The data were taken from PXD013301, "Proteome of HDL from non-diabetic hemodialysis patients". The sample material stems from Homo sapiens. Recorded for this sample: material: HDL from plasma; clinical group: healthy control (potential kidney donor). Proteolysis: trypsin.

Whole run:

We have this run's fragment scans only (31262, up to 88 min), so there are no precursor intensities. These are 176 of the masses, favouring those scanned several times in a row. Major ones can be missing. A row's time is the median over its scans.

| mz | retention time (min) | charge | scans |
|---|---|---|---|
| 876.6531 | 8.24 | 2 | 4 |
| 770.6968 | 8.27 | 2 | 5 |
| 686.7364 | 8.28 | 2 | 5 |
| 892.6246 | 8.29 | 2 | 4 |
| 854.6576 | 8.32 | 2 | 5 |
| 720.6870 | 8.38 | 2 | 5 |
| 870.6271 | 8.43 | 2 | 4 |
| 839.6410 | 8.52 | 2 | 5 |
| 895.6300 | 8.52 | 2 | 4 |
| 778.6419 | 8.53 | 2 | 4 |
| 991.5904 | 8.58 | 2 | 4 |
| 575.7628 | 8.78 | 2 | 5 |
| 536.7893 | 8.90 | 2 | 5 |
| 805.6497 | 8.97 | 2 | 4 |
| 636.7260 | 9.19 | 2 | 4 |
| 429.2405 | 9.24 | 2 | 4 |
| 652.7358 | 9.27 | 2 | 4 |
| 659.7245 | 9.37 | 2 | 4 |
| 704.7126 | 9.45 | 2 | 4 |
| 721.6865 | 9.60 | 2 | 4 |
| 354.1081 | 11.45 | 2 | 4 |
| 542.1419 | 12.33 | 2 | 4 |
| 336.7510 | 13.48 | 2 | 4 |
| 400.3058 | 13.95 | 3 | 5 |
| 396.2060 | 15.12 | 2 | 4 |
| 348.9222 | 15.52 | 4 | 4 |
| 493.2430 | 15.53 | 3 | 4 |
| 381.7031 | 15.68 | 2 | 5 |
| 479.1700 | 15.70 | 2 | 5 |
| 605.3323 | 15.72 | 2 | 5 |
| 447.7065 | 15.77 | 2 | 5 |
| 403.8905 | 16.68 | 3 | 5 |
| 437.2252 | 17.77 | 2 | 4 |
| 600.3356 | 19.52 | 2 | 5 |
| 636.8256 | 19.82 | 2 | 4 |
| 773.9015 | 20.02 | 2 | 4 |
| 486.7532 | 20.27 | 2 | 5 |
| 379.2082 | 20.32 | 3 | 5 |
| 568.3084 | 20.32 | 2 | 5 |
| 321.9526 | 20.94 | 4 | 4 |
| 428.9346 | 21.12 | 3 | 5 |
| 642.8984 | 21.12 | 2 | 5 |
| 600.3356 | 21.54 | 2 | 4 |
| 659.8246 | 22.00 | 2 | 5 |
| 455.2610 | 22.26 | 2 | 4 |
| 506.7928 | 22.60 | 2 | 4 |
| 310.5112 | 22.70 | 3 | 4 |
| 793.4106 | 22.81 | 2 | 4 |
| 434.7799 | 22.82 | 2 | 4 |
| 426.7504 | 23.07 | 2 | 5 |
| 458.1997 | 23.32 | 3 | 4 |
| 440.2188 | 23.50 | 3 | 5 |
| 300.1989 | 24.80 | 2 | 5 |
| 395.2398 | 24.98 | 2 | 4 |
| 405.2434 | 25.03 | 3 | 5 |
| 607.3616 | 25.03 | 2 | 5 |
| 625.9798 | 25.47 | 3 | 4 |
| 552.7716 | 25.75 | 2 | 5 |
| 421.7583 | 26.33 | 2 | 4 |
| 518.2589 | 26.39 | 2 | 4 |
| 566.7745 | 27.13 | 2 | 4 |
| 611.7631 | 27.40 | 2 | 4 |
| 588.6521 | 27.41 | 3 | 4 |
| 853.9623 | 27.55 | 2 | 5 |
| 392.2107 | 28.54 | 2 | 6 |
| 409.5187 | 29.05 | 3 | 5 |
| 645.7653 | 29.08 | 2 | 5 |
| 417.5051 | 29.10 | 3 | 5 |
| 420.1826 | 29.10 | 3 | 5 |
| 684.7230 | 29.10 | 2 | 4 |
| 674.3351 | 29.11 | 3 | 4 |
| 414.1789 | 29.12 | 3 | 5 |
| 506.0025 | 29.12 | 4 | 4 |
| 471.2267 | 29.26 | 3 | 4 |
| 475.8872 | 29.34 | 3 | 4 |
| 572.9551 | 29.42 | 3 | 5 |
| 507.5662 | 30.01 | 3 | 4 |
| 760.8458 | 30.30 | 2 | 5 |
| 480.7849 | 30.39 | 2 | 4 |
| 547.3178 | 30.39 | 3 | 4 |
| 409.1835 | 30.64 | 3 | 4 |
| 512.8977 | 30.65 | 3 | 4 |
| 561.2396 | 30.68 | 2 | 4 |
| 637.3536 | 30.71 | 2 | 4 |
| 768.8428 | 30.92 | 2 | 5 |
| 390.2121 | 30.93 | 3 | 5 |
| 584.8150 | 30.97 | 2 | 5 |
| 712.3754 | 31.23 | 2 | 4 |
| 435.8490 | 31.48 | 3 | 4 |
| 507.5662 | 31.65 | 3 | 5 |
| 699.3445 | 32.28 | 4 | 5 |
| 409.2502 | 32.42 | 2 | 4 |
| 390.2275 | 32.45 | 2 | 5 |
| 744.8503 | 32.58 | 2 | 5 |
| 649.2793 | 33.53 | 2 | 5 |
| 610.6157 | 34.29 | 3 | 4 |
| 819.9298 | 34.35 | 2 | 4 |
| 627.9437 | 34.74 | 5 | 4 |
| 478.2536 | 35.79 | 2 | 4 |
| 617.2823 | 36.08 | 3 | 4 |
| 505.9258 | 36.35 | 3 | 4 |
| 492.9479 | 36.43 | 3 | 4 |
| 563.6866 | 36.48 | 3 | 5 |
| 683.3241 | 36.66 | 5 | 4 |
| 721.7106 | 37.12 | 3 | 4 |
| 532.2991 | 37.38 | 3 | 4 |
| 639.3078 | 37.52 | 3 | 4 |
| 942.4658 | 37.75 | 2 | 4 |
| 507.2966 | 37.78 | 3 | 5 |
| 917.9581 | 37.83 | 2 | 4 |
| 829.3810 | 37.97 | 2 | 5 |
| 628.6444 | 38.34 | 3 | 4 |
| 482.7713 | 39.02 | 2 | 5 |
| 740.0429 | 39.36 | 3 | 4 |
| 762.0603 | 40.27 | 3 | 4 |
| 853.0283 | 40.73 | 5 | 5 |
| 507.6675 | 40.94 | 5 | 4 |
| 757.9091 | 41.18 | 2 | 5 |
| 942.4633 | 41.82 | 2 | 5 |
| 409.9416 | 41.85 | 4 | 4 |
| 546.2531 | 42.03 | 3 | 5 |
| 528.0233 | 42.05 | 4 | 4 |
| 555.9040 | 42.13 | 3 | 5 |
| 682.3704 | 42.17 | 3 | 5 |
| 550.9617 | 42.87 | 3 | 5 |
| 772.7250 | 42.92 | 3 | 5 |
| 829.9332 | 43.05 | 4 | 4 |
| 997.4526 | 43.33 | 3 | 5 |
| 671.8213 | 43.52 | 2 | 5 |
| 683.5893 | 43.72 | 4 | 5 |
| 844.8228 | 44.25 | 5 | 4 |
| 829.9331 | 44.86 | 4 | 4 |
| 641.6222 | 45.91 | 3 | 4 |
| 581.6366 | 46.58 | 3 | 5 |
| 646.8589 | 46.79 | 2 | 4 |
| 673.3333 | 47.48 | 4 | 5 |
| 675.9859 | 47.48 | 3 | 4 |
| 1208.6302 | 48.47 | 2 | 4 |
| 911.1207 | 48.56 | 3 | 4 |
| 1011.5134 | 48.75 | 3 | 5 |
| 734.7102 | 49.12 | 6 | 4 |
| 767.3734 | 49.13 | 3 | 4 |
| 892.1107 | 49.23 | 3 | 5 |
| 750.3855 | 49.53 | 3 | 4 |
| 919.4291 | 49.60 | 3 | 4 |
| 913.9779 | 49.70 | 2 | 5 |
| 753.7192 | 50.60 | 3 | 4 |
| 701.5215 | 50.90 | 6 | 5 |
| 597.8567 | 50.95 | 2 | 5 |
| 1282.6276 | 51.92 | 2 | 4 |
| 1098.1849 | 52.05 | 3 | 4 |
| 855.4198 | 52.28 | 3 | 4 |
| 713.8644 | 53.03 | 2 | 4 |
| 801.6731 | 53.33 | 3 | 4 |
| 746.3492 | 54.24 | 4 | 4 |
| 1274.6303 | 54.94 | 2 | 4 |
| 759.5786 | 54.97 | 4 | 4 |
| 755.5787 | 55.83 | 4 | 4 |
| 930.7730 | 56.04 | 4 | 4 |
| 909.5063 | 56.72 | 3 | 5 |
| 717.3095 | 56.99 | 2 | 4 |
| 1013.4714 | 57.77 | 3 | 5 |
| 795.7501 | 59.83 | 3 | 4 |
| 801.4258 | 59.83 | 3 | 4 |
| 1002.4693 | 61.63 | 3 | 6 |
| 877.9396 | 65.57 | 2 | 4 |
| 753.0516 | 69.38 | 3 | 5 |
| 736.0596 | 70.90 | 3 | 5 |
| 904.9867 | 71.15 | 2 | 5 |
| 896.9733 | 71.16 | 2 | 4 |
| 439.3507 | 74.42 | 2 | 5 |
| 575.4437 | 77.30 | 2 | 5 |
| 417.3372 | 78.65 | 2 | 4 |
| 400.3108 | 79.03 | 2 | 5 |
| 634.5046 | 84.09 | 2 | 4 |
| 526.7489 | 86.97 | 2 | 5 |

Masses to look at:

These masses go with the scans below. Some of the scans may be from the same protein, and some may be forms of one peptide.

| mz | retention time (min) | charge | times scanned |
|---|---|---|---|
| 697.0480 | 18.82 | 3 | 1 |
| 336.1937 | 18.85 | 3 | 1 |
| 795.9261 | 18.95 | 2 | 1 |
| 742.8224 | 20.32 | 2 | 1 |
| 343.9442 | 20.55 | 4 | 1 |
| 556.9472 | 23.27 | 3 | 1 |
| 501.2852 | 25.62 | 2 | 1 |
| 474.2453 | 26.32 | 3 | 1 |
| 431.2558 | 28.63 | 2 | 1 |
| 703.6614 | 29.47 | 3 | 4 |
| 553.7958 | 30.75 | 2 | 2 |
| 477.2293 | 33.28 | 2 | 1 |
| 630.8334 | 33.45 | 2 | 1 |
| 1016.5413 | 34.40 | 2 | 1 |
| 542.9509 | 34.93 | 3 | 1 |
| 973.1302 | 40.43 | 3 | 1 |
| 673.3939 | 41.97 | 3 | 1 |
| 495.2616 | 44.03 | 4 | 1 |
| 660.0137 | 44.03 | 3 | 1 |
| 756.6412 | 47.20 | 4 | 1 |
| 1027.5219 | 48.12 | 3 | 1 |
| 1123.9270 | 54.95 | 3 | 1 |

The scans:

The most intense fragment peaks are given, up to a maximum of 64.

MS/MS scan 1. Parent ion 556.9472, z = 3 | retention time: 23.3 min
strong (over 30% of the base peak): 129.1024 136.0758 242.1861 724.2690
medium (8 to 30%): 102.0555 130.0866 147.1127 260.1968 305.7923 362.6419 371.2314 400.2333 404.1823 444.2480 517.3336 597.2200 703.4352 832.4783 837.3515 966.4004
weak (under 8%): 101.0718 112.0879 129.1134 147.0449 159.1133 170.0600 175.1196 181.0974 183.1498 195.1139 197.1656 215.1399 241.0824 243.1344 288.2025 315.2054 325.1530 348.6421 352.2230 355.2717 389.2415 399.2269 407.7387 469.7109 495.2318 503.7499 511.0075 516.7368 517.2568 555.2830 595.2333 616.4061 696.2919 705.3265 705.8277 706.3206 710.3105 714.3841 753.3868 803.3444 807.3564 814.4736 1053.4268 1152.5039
Leading candidate: YC(+57.02)RDEIESVKELK (prob. 99%)
Source protein: Integrin beta-3 (ITGB3, P05106)
Assigned peaks: 129.1024 = y1-H2O; 136.0758 = Imm-Y; 724.2690 = b5; 242.1861 = y2-H2O; 147.1127 = y1; 260.1968 = y2; 102.0555 = Imm-E; 703.4352 = y6; 832.4783 = y7; 837.3515 = b6; 130.0866 = y1-NH3; 517.3336 = y4; 444.2480 = internal ESVK; 371.2314 = y3-H2O; 966.4004 = b7; 362.6419 = b5 2+; 1152.5039 = b9; 595.2333 = b4; 389.2415 = y3; 243.1344 = internal EI; 814.4736 = y7-H2O; 705.3265 = b11 2+; 616.4061 = y5; 407.7387 = y7-H2O 2+; 215.1399 = internal EI-CO; 129.1134 = Imm-R; 352.2230 = y6 2+; 1053.4268 = b8; 753.3868 = y12 2+; 112.0879 = Imm-R-NH3; 315.2054 = internal SVK

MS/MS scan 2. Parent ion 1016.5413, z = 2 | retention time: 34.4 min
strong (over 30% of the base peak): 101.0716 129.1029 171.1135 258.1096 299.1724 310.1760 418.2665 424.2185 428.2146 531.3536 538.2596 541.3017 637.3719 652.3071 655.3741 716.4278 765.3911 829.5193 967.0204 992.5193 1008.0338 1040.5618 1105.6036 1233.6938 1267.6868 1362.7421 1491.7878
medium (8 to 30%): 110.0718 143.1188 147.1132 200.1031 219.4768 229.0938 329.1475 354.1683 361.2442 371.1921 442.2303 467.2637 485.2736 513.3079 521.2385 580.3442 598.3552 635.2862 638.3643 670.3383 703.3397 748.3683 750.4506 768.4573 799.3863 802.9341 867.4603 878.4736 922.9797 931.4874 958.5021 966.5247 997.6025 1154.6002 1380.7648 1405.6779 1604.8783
Leading candidate: VAQELEEKLNILNNNYK (prob. 99%)
Source protein: Apolipoprotein L1 (APOL1, O14791)
Assigned peaks: 765.3911 = y6; 299.1724 = b3; 652.3071 = y5; 992.5193 = y8; 967.0204 = y16 2+; 428.2146 = b4; 1105.6036 = y9; 101.0716 = Imm-Q; 1008.0338 = parent-NH3 2+; 310.1760 = y2; 1233.6938 = y10; 1491.7878 = y12; 1362.7421 = y11; 1040.5618 = b9; 538.2596 = y4; 258.1096 = internal QE; 1267.6868 = b11; 541.3017 = b5; 424.2185 = y3; 129.1029 = y1-H2O; 171.1135 = b2; 878.4736 = y7; 922.9797 = y15-NH3 2+; 799.3863 = b7; 1154.6002 = b10; 670.3383 = b6; 147.1132 = y1; 1380.7648 = b12; 200.1031 = internal AQ; 329.1475 = internal AQE; 635.2862 = y5-NH3; 931.4874 = y15 2+; 442.2303 = internal AQEL; 371.1921 = internal QEL; 513.3079 = a5; 229.0938 = internal NN; 802.9341 = y13 2+; 485.2736 = internal EKLN; 521.2385 = y4-NH3; 958.5021 = y16-NH3 2+; 867.4603 = y14 2+; 748.3683 = y6-NH3; 1604.8783 = y13; 143.1188 = a2

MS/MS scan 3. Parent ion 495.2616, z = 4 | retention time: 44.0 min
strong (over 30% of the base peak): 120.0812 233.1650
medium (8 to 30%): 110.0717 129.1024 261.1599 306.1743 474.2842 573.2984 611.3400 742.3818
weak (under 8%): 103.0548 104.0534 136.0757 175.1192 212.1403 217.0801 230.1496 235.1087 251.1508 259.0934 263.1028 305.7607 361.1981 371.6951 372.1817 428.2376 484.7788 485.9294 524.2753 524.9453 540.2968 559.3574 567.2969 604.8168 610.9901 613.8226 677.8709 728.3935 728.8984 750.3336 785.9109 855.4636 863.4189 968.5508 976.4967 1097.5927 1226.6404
Leading candidate: FLFDTKEEILMHLWR (prob. 99%)
Source protein: Beta-Ala-His dipeptidase (CNDP1, Q96KN2)
Assigned peaks: 120.0812 = Imm-F; 233.1650 = a2; 611.3400 = y4; 110.0717 = Imm-H; 474.2842 = y3; 742.3818 = y5; 306.1743 = y4 2+; 261.1599 = b2; 573.2984 = y13 3+; 361.1981 = y2; 855.4636 = y6; 485.9294 = y11 3+; 175.1192 = y1; 613.8226 = y9 2+; 263.1028 = internal FD; 104.0534 = Imm-M; 230.1496 = internal TK; 785.9109 = y12 2+; 235.1087 = internal FD-CO; 524.2753 = y12 3+; 1097.5927 = y8; 371.6951 = y5 2+; 728.8984 = y11 2+ iso1; 677.8709 = y10 2+; 259.0934 = internal EE; 604.8168 = y9-H2O 2+; 968.5508 = y7; 728.3935 = y11 2+; 428.2376 = y6 2+; 484.7788 = y7 2+; 212.1403 = internal TK-H2O; 1226.6404 = y9; 610.9901 = y14 3+; 540.2968 = y8-H2O 2+; 217.0801 = internal DT; 251.1508 = internal HL

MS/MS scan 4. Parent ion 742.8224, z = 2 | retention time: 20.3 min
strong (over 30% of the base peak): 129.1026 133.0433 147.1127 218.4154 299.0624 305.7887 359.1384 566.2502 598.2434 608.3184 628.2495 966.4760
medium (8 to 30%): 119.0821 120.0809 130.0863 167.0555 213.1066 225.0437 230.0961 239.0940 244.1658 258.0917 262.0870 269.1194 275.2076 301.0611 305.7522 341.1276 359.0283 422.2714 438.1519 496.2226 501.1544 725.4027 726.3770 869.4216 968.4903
Leading candidate: C(+57.02)PTC(+57.02)PDAC(+57.02)TFKK (prob. 99%)
Source protein: Integrin beta-3 (ITGB3, P05106)
Assigned peaks: 966.4760 = y8; 129.1026 = y1-H2O; 359.1384 = b3; 147.1127 = y1; 133.0433 = a1; 258.0917 = b2; 275.2076 = y2; 341.1276 = b3-H2O; 869.4216 = y7; 230.0961 = a2; 120.0809 = Imm-F; 501.1544 = b4-H2O; 422.2714 = y3; 130.0863 = y1-NH3

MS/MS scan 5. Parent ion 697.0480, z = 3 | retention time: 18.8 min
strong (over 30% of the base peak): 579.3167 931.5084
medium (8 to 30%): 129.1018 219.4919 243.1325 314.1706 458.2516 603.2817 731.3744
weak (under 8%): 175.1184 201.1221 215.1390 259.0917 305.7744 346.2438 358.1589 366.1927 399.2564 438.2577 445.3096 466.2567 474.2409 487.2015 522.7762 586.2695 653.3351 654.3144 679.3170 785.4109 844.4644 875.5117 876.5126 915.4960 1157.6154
Leading candidate: no peptide assigned

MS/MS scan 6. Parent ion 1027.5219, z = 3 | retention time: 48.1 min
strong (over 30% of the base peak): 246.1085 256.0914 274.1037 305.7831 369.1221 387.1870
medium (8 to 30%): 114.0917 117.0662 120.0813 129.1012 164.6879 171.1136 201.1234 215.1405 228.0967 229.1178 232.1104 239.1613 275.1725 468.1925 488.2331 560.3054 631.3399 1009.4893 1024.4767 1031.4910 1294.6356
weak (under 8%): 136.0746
Leading candidate: (+57.02)-SELTQQLNALFQDKLGEVNTYAGDLQK (prob. 35%)
Source protein: Apolipoprotein A-IV (APOA4, P06727), if the peptide is right
Assigned peaks: 274.1037 = b2; 387.1870 = b3; 246.1085 = a2; 256.0914 = b2-H2O; 201.1234 = internal EV-CO; 117.0662 = a1; 229.1178 = internal EV; 129.1012 = y1-H2O; 1294.6356 = y12; 1009.4893 = y9; 560.3054 = y5; 171.1136 = internal LG; 488.2331 = b4; 120.0813 = Imm-F; 275.1725 = y2; 631.3399 = y6; 215.1405 = internal LT; 136.0746 = Imm-Y

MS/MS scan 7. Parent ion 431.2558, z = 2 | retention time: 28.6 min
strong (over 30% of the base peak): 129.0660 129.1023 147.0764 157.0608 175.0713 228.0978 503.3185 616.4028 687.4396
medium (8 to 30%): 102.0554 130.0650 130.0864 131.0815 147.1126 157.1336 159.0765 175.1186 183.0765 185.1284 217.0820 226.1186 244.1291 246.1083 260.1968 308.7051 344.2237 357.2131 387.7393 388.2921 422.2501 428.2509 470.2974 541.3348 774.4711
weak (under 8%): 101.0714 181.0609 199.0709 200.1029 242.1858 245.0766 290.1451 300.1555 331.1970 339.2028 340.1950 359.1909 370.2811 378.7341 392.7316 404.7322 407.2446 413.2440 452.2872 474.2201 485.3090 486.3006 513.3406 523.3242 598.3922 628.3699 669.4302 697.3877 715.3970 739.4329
Leading candidate: SASIDKIK (prob. 45%); else SASIKDIK (prob. 30%)
These differ by one swap of neighbours.
Assigned peaks for the first candidate: 616.4028 = y5; 228.0978 = b3-H2O; 503.3185 = y4; 129.1023 = y1-H2O; 387.7393 = y7 2+; 388.2921 = y3; 147.1126 = y1; 246.1083 = b3; 130.0864 = y1-NH3; 131.0815 = a2; 774.4711 = y7; 260.1968 = y2; 357.2131 = internal IDK; 159.0765 = b2; 470.2974 = internal IDKI; 422.2501 = parent-H2O 2+; 308.7051 = y5 2+; 715.3970 = b7; 242.1858 = y2-H2O; 598.3922 = y5-H2O; 485.3090 = y4-H2O; 474.2201 = b5; 370.2811 = y3-H2O; 378.7341 = y7-H2O 2+; 331.1970 = a4; 359.1909 = b4; 697.3877 = b7-H2O

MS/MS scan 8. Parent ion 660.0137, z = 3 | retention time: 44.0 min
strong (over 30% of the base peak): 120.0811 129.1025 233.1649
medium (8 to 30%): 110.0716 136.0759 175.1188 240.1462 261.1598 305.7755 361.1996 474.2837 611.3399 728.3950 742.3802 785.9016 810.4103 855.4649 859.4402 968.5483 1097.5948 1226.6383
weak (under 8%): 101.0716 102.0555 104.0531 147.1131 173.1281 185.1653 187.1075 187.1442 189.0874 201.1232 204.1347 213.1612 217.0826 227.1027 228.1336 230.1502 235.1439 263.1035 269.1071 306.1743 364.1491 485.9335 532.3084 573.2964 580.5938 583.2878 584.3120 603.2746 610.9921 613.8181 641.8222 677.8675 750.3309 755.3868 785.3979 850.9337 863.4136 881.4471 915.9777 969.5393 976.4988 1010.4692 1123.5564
Same neutral mass as scan 3, at another charge and at about the same time. Recurring here: that scan's y8, y9, y9 2+, y10 2+, y11 2+, y12 2+, y13 3+ and y14 3+.
Leading candidate: FLFDTKEEILMHLWR (prob. 99%)
Source protein: Beta-Ala-His dipeptidase (CNDP1, Q96KN2)
Assigned peaks: 120.0811 = Imm-F; 233.1649 = a2; 611.3399 = y4; 261.1598 = b2; 742.3802 = y5; 859.4402 = y13 2+; 474.2837 = y3; 855.4649 = y6; 728.3950 = y11 2+; 1226.6383 = y9; 175.1188 = y1; 110.0716 = Imm-H; 361.1996 = y2; 1097.5948 = y8; 785.9016 = y12 2+; 968.5483 = y7; 573.2964 = y13 3+; 230.1502 = internal TK; 306.1743 = y4 2+; 217.0826 = internal DT; 189.0874 = internal DT-CO; 1010.4692 = b8; 863.4136 = b7-H2O; 102.0555 = Imm-E; 850.9337 = y13-NH3 2+; 1123.5564 = b9; 610.9921 = y14 3+; 263.1035 = internal FD; 104.0531 = Imm-M; 613.8181 = y9 2+; 677.8675 = y10 2+; 364.1491 = internal FDT; 915.9777 = y14 2+; 269.1071 = internal MH; 881.4471 = b7

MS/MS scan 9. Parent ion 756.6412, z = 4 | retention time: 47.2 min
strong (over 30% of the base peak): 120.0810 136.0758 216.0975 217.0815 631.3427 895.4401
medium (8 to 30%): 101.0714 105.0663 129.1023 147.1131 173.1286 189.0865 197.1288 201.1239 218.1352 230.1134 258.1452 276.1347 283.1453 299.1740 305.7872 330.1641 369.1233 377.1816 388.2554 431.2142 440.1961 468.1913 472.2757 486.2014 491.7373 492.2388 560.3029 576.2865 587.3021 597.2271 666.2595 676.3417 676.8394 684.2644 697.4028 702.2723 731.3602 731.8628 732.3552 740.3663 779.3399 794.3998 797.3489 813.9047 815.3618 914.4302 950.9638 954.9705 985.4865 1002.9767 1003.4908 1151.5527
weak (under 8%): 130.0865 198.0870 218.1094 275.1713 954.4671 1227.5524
Leading candidate: SELTQQLNALFQDKLGEVNTYAGDLQK (prob. 90%)
Source protein: Apolipoprotein A-IV (APOA4, P06727)
Assigned peaks: 136.0758 = Imm-Y; 120.0810 = Imm-F; 631.3427 = y6; 217.0815 = b2; 216.0975 = internal NT; 895.4401 = y8; 560.3029 = y5; 794.3998 = y7; 101.0714 = Imm-Q; 129.1023 = y1-H2O; 330.1641 = b3; 189.0865 = a2; 230.1134 = internal TQ; 276.1347 = internal FQ; 388.2554 = y3; 147.1131 = y1; 431.2142 = b4; 258.1452 = y2-NH3; 985.4865 = b9; 954.9705 = y17-NH3 2+; 198.0870 = internal NT-H2O; 130.0865 = y1-NH3; 275.1713 = y2; 954.4671 = y17-H2O 2+

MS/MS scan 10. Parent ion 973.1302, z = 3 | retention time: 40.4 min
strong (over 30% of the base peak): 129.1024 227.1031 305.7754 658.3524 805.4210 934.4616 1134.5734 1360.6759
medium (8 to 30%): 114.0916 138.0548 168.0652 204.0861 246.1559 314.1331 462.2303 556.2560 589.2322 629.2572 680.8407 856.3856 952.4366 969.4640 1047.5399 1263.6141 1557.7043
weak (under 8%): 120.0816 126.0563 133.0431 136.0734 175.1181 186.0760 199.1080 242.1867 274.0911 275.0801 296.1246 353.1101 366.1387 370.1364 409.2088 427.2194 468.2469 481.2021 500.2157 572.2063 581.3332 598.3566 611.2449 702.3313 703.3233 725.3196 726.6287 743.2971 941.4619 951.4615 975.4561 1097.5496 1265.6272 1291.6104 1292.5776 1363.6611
Leading candidate: C(+39.99)DLKENLLKDNC(+57.02)APESIEFPVSEAR (prob. 70%)
Source protein: Integrin beta-3 (ITGB3, P05106), if the peptide is right
Assigned peaks: 658.3524 = y6; 1360.6759 = y12; 934.4616 = y8; 805.4210 = y7; 1134.5734 = y10; 227.1031 = internal PE; 1047.5399 = y9; 246.1559 = y2; 314.1331 = internal PES; 1557.7043 = b13; 969.4640 = b8; 856.3856 = b7; 680.8407 = y12 2+; 462.2303 = y4; 629.2572 = b5; 952.4366 = b8-NH3; 556.2560 = internal PESIE; 1263.6141 = y11; 296.1246 = internal PES-H2O; 199.1080 = internal PE-CO; 611.2449 = b5-H2O; 743.2971 = b6; 703.3233 = internal PESIEF; 242.1867 = internal LK; 175.1181 = y1; 1097.5496 = b9; 133.0431 = Imm-C(cam); 951.4615 = b8-H2O; 500.2157 = b4; 120.0816 = Imm-F; 275.0801 = internal NC(+57.02); 427.2194 = internal PESI

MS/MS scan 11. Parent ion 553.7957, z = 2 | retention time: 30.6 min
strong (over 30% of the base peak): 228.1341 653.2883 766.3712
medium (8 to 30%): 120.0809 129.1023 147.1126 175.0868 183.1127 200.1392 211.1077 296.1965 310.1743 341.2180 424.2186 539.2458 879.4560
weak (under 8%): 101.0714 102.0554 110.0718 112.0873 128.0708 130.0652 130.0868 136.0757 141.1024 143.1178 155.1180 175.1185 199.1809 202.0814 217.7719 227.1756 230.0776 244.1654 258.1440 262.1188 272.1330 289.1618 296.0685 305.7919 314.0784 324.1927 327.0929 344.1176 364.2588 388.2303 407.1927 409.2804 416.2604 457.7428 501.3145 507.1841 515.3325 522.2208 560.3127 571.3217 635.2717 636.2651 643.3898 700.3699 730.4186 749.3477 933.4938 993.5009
Compared with scan 2, the neutral mass is about 925.49 Da lighter. Shared peaks include that scan's y1, y2 and y3.
Leading candidate: LNILNN(+0.98)NYK (prob. 98%)
Source protein: Apolipoprotein L1 (APOL1, O14791)
Assigned peaks: 228.1341 = b2; 653.2883 = y5; 766.3712 = y6; 200.1392 = a2; 879.4560 = y7; 424.2186 = y3; 211.1077 = b2-NH3; 539.2458 = y4; 341.2180 = b3; 129.1023 = y1-H2O; 147.1126 = y1; 310.1743 = y2; 636.2651 = y5-NH3; 993.5009 = y8; 344.1176 = internal NN(+0.98)N; 130.0868 = y1-NH3; 199.1809 = internal IL-CO; 749.3477 = y6-NH3; 136.0757 = Imm-Y; 324.1927 = b3-NH3; 230.0776 = internal NN(+0.98); 227.1756 = internal IL; 407.1927 = y3-NH3; 522.2208 = y4-NH3; 202.0814 = internal NN(+0.98)-CO; 507.1841 = internal NN(+0.98)NY

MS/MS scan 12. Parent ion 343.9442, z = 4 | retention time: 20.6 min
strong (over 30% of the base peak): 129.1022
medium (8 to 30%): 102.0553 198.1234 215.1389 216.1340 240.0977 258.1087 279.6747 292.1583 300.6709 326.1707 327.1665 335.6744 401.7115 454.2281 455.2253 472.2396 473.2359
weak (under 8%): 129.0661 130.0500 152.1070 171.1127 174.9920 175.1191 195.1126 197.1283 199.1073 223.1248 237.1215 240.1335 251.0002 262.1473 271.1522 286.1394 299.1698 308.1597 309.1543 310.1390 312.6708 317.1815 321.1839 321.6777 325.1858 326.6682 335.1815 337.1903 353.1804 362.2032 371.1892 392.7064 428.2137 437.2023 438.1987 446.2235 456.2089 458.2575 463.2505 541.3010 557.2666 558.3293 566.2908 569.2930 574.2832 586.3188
Leading candidate: LKSELEDNIRR (prob. 90%)
Source protein: Apolipoprotein L1 (APOL1, O14791)
Assigned peaks: 401.7115 = y6 2+; 102.0553 = Imm-E; 279.6747 = y4 2+; 566.2908 = y9 2+; 337.1903 = y5 2+; 392.7064 = y6-H2O 2+; 175.1191 = y1; 458.2575 = b4

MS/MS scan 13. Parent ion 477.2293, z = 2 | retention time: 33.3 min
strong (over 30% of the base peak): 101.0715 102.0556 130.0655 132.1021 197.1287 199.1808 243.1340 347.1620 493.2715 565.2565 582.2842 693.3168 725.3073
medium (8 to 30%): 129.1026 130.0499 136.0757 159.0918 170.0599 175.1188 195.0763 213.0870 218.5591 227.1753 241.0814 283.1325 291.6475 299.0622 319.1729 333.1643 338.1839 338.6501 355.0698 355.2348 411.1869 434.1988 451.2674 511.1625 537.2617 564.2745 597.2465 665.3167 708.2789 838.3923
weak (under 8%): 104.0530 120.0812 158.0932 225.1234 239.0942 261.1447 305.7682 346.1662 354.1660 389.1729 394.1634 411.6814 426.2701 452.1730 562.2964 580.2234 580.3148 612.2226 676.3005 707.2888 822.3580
Leading candidate: ILQADQEL with an aluminium ion in place of three protons (+23.958 Da) (unlocalised) (prob. 90%)
Source protein: Apolipoprotein L1 (APOL1, O14791)
Assigned peaks: 243.1340 = y2-H2O; 565.2565 = b5; 132.1021 = y1; 199.1808 = a2; 693.3168 = b6; 102.0556 = Imm-E; 101.0715 = Imm-Q; 537.2617 = a5; 227.1753 = b2; 355.2348 = b3; 511.1625 = y4-NH3; 665.3167 = a6; 452.1730 = internal LQAD(+23.96); 822.3580 = b7; 426.2701 = b4; 261.1447 = y2

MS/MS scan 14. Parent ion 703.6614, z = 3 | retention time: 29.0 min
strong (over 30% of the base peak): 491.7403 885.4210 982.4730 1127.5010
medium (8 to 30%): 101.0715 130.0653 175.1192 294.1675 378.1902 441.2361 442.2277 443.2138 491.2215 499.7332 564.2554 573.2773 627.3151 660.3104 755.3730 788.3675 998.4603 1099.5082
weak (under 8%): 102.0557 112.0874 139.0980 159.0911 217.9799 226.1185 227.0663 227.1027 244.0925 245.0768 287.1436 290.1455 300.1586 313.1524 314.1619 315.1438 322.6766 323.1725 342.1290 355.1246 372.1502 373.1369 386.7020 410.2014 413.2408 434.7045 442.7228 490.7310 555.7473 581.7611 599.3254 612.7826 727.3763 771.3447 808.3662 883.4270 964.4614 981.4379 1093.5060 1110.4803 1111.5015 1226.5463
Leading candidate: EAQKWNQPWLEFDMMR (prob. 60%)
Source protein: Large ribosomal subunit protein bL19m (MRPL19, P49406), if the peptide is right
Assigned peaks: 491.7403 = b8 2+; 885.4210 = b7; 982.4730 = b8; 1127.5010 = y8; 175.1192 = y1; 443.2138 = b7 2+; 564.2554 = y8 2+; 101.0715 = Imm-Q; 226.1185 = internal QP; 159.0911 = Imm-W; 612.7826 = y9 2+; 1110.4803 = y8-NH3; 102.0557 = a1; 112.0874 = Imm-R-NH3; 434.7045 = b7-NH3 2+; 964.4614 = b8-H2O

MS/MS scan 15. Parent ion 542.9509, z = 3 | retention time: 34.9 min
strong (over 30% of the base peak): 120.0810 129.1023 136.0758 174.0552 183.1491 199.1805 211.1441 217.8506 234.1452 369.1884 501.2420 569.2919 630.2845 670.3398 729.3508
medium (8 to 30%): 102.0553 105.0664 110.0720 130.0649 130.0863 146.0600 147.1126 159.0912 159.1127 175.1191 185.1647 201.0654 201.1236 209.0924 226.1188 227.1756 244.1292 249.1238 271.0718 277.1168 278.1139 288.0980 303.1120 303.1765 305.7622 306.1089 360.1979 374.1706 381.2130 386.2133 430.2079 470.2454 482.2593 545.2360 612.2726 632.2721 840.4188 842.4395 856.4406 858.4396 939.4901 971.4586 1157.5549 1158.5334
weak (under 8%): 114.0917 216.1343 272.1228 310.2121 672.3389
Leading candidate: ILEDDKGAFQLYSK (prob. 90%)
Source protein: F-box only protein 5 (FBXO5, Q9UKT4)
Assigned peaks: 129.1023 = y1-H2O; 199.1805 = a2; 120.0810 = Imm-F; 136.0758 = Imm-Y; 234.1452 = y2; 147.1126 = y1; 227.1756 = b2; 102.0553 = Imm-E; 842.4395 = b8; 130.0863 = y1-NH3; 216.1343 = y2-H2O

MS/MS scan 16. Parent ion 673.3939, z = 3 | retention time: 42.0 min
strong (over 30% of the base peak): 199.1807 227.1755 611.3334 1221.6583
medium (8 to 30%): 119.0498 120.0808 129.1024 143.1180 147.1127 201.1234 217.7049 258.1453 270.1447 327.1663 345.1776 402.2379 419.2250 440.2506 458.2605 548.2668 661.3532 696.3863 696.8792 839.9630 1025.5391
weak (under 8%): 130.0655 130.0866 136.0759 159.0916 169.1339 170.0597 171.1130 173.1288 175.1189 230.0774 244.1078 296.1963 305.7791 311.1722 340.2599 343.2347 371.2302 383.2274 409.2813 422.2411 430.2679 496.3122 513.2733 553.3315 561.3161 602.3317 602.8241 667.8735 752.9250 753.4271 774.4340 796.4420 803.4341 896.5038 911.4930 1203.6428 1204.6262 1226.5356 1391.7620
Leading candidate: LLLSSLGIPVNHLIEGSQK (prob. 99%)
Source protein: Secretoglobin family 3A member 1 (SCGB3A1, Q96QR1)
Assigned peaks: 199.1807 = a2; 227.1755 = b2; 611.3334 = y11 2+; 1221.6583 = y11; 345.1776 = y3-NH3; 201.1234 = internal LS; 129.1024 = y1-H2O; 258.1453 = y2-NH3; 143.1180 = internal LG-CO; 696.3863 = y13 2+; 548.2668 = y5; 661.3532 = y6; 1025.5391 = y9; 147.1127 = y1; 419.2250 = y4; 839.9630 = y16 2+; 173.1288 = internal LS-CO; 896.5038 = y17 2+; 796.4420 = y15 2+; 774.4340 = y7; 911.4930 = y8; 340.2599 = b3; 753.4271 = y14 2+ iso1; 561.3161 = internal PVNHL; 171.1130 = internal LG; 513.2733 = y9 2+; 602.3317 = y11-H2O 2+; 1204.6262 = y11-NH3; 311.1722 = internal PVN; 602.8241 = y11-NH3 2+; 667.8735 = y12 2+; 752.9250 = y14 2+; 409.2813 = b4-H2O; 130.0866 = y1-NH3; 371.2302 = internal SLGI; 496.3122 = b5-H2O; 1203.6428 = y11-H2O; 1391.7620 = y13

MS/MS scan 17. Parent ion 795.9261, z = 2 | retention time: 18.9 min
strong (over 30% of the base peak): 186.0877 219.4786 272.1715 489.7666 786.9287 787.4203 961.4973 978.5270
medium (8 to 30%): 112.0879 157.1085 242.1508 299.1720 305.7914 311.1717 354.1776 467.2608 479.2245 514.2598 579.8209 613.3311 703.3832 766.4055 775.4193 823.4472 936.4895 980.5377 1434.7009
Leading candidate: ANLQSVPHASASRPR (prob. 90%)
Source protein: Apolipoprotein L1 (APOL1, O14791)
Assigned peaks: 787.4203 = parent-NH3 2+; 961.4973 = y9-NH3; 978.5270 = y9; 489.7666 = y9 2+; 786.9287 = parent-H2O 2+; 186.0877 = b2; 272.1715 = y2; 703.3832 = y13 2+; 299.1720 = b3; 157.1085 = y1-H2O; 613.3311 = b6; 514.2598 = b5; 242.1508 = internal LQ; 112.0879 = Imm-R-NH3

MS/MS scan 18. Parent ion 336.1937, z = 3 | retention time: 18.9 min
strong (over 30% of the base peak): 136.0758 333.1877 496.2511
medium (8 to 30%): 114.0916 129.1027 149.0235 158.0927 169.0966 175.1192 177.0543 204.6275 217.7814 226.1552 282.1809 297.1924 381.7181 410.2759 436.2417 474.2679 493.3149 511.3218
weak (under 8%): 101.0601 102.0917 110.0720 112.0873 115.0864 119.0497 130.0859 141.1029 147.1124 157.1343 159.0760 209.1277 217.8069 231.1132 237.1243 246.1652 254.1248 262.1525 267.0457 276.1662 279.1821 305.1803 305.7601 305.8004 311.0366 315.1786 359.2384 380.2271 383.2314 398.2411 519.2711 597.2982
Leading candidate: KPAITYGTR (prob. 99%)
Source protein: Beta-Ala-His dipeptidase (CNDP1, Q96KN2)
Assigned peaks: 136.0758 = Imm-Y; 333.1877 = y3; 496.2511 = y4; 175.1192 = y1; 410.2759 = b4; 169.0966 = internal PA; 511.3218 = b5; 297.1924 = b3; 226.1552 = b2; 493.3149 = b5-H2O; 282.1809 = internal PAI; 158.0927 = y1-NH3; 279.1821 = b3-H2O; 276.1662 = y2; 112.0873 = Imm-R-NH3; 315.1786 = y3-H2O; 597.2982 = y5; 209.1277 = b2-NH3; 383.2314 = internal PAIT; 159.0760 = internal GT; 141.1029 = internal PA-CO

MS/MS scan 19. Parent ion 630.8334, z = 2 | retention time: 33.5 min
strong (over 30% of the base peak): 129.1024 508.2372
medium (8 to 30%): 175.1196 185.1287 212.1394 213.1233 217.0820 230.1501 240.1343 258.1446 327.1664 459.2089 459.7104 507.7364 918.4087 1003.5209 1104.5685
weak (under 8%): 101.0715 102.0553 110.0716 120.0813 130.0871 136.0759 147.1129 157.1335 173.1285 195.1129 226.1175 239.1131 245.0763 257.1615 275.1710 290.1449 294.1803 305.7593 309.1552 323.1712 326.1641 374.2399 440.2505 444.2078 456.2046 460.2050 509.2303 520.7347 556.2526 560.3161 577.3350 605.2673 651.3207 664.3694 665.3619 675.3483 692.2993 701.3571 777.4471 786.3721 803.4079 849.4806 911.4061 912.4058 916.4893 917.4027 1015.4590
Leading candidate: (+57.02)-VTSIQDWVQK (prob. 85%)
Source protein: Haptoglobin (HP, P00738)
Assigned peaks: 129.1024 = a1; 1003.5209 = y8; 258.1446 = b2; 230.1501 = a2; 1104.5685 = y9; 327.1664 = b3-H2O; 240.1343 = b2-H2O; 803.4079 = y6; 374.2399 = y3; 560.3161 = y4; 147.1129 = y1; 675.3483 = y5; 275.1710 = y2; 101.0715 = Imm-Q; 916.4893 = y7; 130.0871 = y1-NH3; 257.1615 = y2-H2O; 786.3721 = y6-NH3; 444.2078 = internal SIQD; 440.2505 = b4-H2O

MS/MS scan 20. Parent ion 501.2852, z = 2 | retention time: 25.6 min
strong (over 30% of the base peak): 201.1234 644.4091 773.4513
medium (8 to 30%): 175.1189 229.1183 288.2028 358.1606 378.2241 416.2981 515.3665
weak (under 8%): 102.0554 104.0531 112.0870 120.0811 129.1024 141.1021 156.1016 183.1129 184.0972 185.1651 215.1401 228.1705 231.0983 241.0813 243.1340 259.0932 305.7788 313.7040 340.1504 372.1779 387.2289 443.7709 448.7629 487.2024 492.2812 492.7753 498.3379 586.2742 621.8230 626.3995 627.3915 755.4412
Leading candidate: EVEDLKLR (prob. 98%)
Source protein: Tax1-binding protein 1 (TAX1BP1, Q86VP1)
Assigned peaks: 201.1234 = a2; 773.4513 = y6; 644.4091 = y5; 229.1183 = b2; 416.2981 = y3; 175.1189 = y1; 378.2241 = y6-H2O 2+; 288.2028 = y2; 358.1606 = b3; 755.4412 = y6-H2O; 102.0554 = a1; 387.2289 = y6 2+; 626.3995 = y5-H2O; 313.7040 = y5-H2O 2+; 340.1504 = b3-H2O; 492.7753 = parent-NH3 2+; 492.2812 = parent-H2O 2+; 112.0870 = Imm-R-NH3; 586.2742 = b5

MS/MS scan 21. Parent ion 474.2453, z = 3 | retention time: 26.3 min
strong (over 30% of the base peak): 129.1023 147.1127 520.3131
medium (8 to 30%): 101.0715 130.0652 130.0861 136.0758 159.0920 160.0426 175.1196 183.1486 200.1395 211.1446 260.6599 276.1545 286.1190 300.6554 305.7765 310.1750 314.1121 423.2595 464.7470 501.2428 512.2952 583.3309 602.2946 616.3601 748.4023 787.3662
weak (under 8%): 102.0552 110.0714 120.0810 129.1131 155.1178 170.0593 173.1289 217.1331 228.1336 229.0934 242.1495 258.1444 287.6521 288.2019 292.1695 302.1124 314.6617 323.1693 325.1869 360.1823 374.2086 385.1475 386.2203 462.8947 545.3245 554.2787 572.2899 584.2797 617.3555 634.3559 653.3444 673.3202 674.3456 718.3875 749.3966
Leading candidate: AKWDTANNPLYK (prob. 99%)
Source protein: Integrin beta-3 (ITGB3, P05106)
Assigned peaks: 129.1023 = y1-H2O; 520.3131 = y4; 147.1127 = y1; 200.1395 = b2; 310.1750 = y2; 748.4023 = y6; 136.0758 = Imm-Y; 130.0861 = y1-NH3; 260.6599 = y4 2+; 159.0920 = Imm-W; 602.2946 = b5; 787.3662 = b7; 423.2595 = y3; 501.2428 = b4; 673.3202 = b6; 634.3559 = y5; 584.2797 = b5-H2O; 325.1869 = internal NPL; 386.2203 = b3; 374.2086 = internal PLY

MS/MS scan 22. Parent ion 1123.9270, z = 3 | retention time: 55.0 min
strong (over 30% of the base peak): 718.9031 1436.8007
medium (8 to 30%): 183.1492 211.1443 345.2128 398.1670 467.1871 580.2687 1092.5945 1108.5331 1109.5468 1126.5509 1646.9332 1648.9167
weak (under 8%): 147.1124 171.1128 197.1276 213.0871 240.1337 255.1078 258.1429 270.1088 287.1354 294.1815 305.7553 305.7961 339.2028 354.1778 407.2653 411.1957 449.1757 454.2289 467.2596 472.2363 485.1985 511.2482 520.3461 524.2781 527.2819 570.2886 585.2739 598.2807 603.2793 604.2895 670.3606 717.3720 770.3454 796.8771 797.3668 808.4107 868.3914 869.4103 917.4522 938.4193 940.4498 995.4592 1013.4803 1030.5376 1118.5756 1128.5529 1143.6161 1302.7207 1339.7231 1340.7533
Leading candidate: VASVDMGPQQLPDGQSLPIPPVILAELGSDPTK (prob. 99%)
Source protein: Beta-Ala-His dipeptidase (CNDP1, Q96KN2)
Assigned peaks: 718.9031 = y14 2+; 1436.8007 = y14; 1646.9332 = y16; 398.1670 = internal PDGQ; 1126.5509 = b11; 183.1492 = internal LP-CO; 345.2128 = y3; 1109.5468 = b11-NH3; 211.1443 = internal LP; 1108.5331 = b11-H2O; 598.2807 = internal PDGQSL; 485.1985 = internal PDGQS; 407.2653 = internal IPPV; 917.4522 = y9; 604.2895 = y6; 213.0871 = internal PD; 472.2363 = b5; 520.3461 = internal PPVIL; 1339.7231 = y13; 339.2028 = b4-H2O; 1143.6161 = y11; 585.2739 = b6-H2O; 467.2596 = internal PQQL; 1013.4803 = b10; 240.1337 = b3-H2O; 354.1778 = internal PQQ; 171.1128 = b2; 1030.5376 = y10; 270.1088 = internal PDG; 717.3720 = y7; 147.1124 = y1; 603.2793 = b6; 454.2289 = b5-H2O; 411.1957 = internal GPQQ; 294.1815 = internal PPV; 868.3914 = b9-NH3; 995.4592 = b10-H2O; 197.1276 = internal PV; 258.1429 = b3

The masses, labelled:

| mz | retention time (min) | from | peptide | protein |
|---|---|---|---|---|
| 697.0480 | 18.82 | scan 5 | no label | - |
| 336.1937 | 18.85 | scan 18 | KPAITYGTR | CNDP1 |
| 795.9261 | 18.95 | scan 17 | ANLQSVPHASASRPR | APOL1 |
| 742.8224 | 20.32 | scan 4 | C(+57.02)PTC(+57.02)PDAC(+57.02)TFKK | ITGB3 |
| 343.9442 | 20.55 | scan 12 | LKSELEDNIRR | APOL1 |
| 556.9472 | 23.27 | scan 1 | YC(+57.02)RDEIESVKELK | ITGB3 |
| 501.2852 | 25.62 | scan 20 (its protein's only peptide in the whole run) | EVEDLKLR | TAX1BP1 (rests on one peptide) |
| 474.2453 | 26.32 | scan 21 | AKWDTANNPLYK | ITGB3 |
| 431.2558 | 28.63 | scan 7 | SASIDKIK (only a guess) | - |
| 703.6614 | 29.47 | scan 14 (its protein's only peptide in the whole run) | EAQKWNQPWLEFDMMR (uncertain) | MRPL19, if the peptide is right (rests on one peptide) |
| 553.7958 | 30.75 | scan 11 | LNILNN(+0.98)NYK | APOL1 |
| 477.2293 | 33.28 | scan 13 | ILQADQEL and an aluminium ion in place of three protons (+23.958 Da), position not fixed by the fragments | APOL1 |
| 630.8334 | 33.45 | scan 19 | (+57.02)-VTSIQDWVQK | HP |
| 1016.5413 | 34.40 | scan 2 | VAQELEEKLNILNNNYK | APOL1 |
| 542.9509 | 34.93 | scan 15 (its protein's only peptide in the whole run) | ILEDDKGAFQLYSK | FBXO5 (rests on one peptide) |
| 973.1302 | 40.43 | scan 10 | C(+39.99)DLKENLLKDNC(+57.02)APESIEFPVSEAR (uncertain) | ITGB3, if the peptide is right |
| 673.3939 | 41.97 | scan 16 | LLLSSLGIPVNHLIEGSQK | SCGB3A1 |
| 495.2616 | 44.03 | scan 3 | FLFDTKEEILMHLWR | CNDP1 |
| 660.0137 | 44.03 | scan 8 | FLFDTKEEILMHLWR | CNDP1 |
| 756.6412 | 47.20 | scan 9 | SELTQQLNALFQDKLGEVNTYAGDLQK | APOA4 |
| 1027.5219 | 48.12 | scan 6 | (+57.02)-SELTQQLNALFQDKLGEVNTYAGDLQK (only a guess) | APOA4, if the peptide is right |
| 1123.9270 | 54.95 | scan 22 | VASVDMGPQQLPDGQSLPIPPVILAELGSDPTK | CNDP1 |

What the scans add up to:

- Scans 1, 4 and 21: 3 peptides of Integrin beta-3 (ITGB3, P05106). These scans cover residues 627-638, 660-672 and 763-774 of its 788 residues. Scan 10 may belong here too.
- Scans 2, 11, 12, 13 and 17: 5 peptides of Apolipoprotein L1 (APOL1, O14791). These scans cover residues 147-157, 291-305 and 374-398 of its 398 residues.
- Scans 3, 8, 18 and 22: 3 peptides of Beta-Ala-His dipeptidase (CNDP1, Q96KN2). These scans cover residues 92-124, 236-244 and 329-343 of its 507 residues.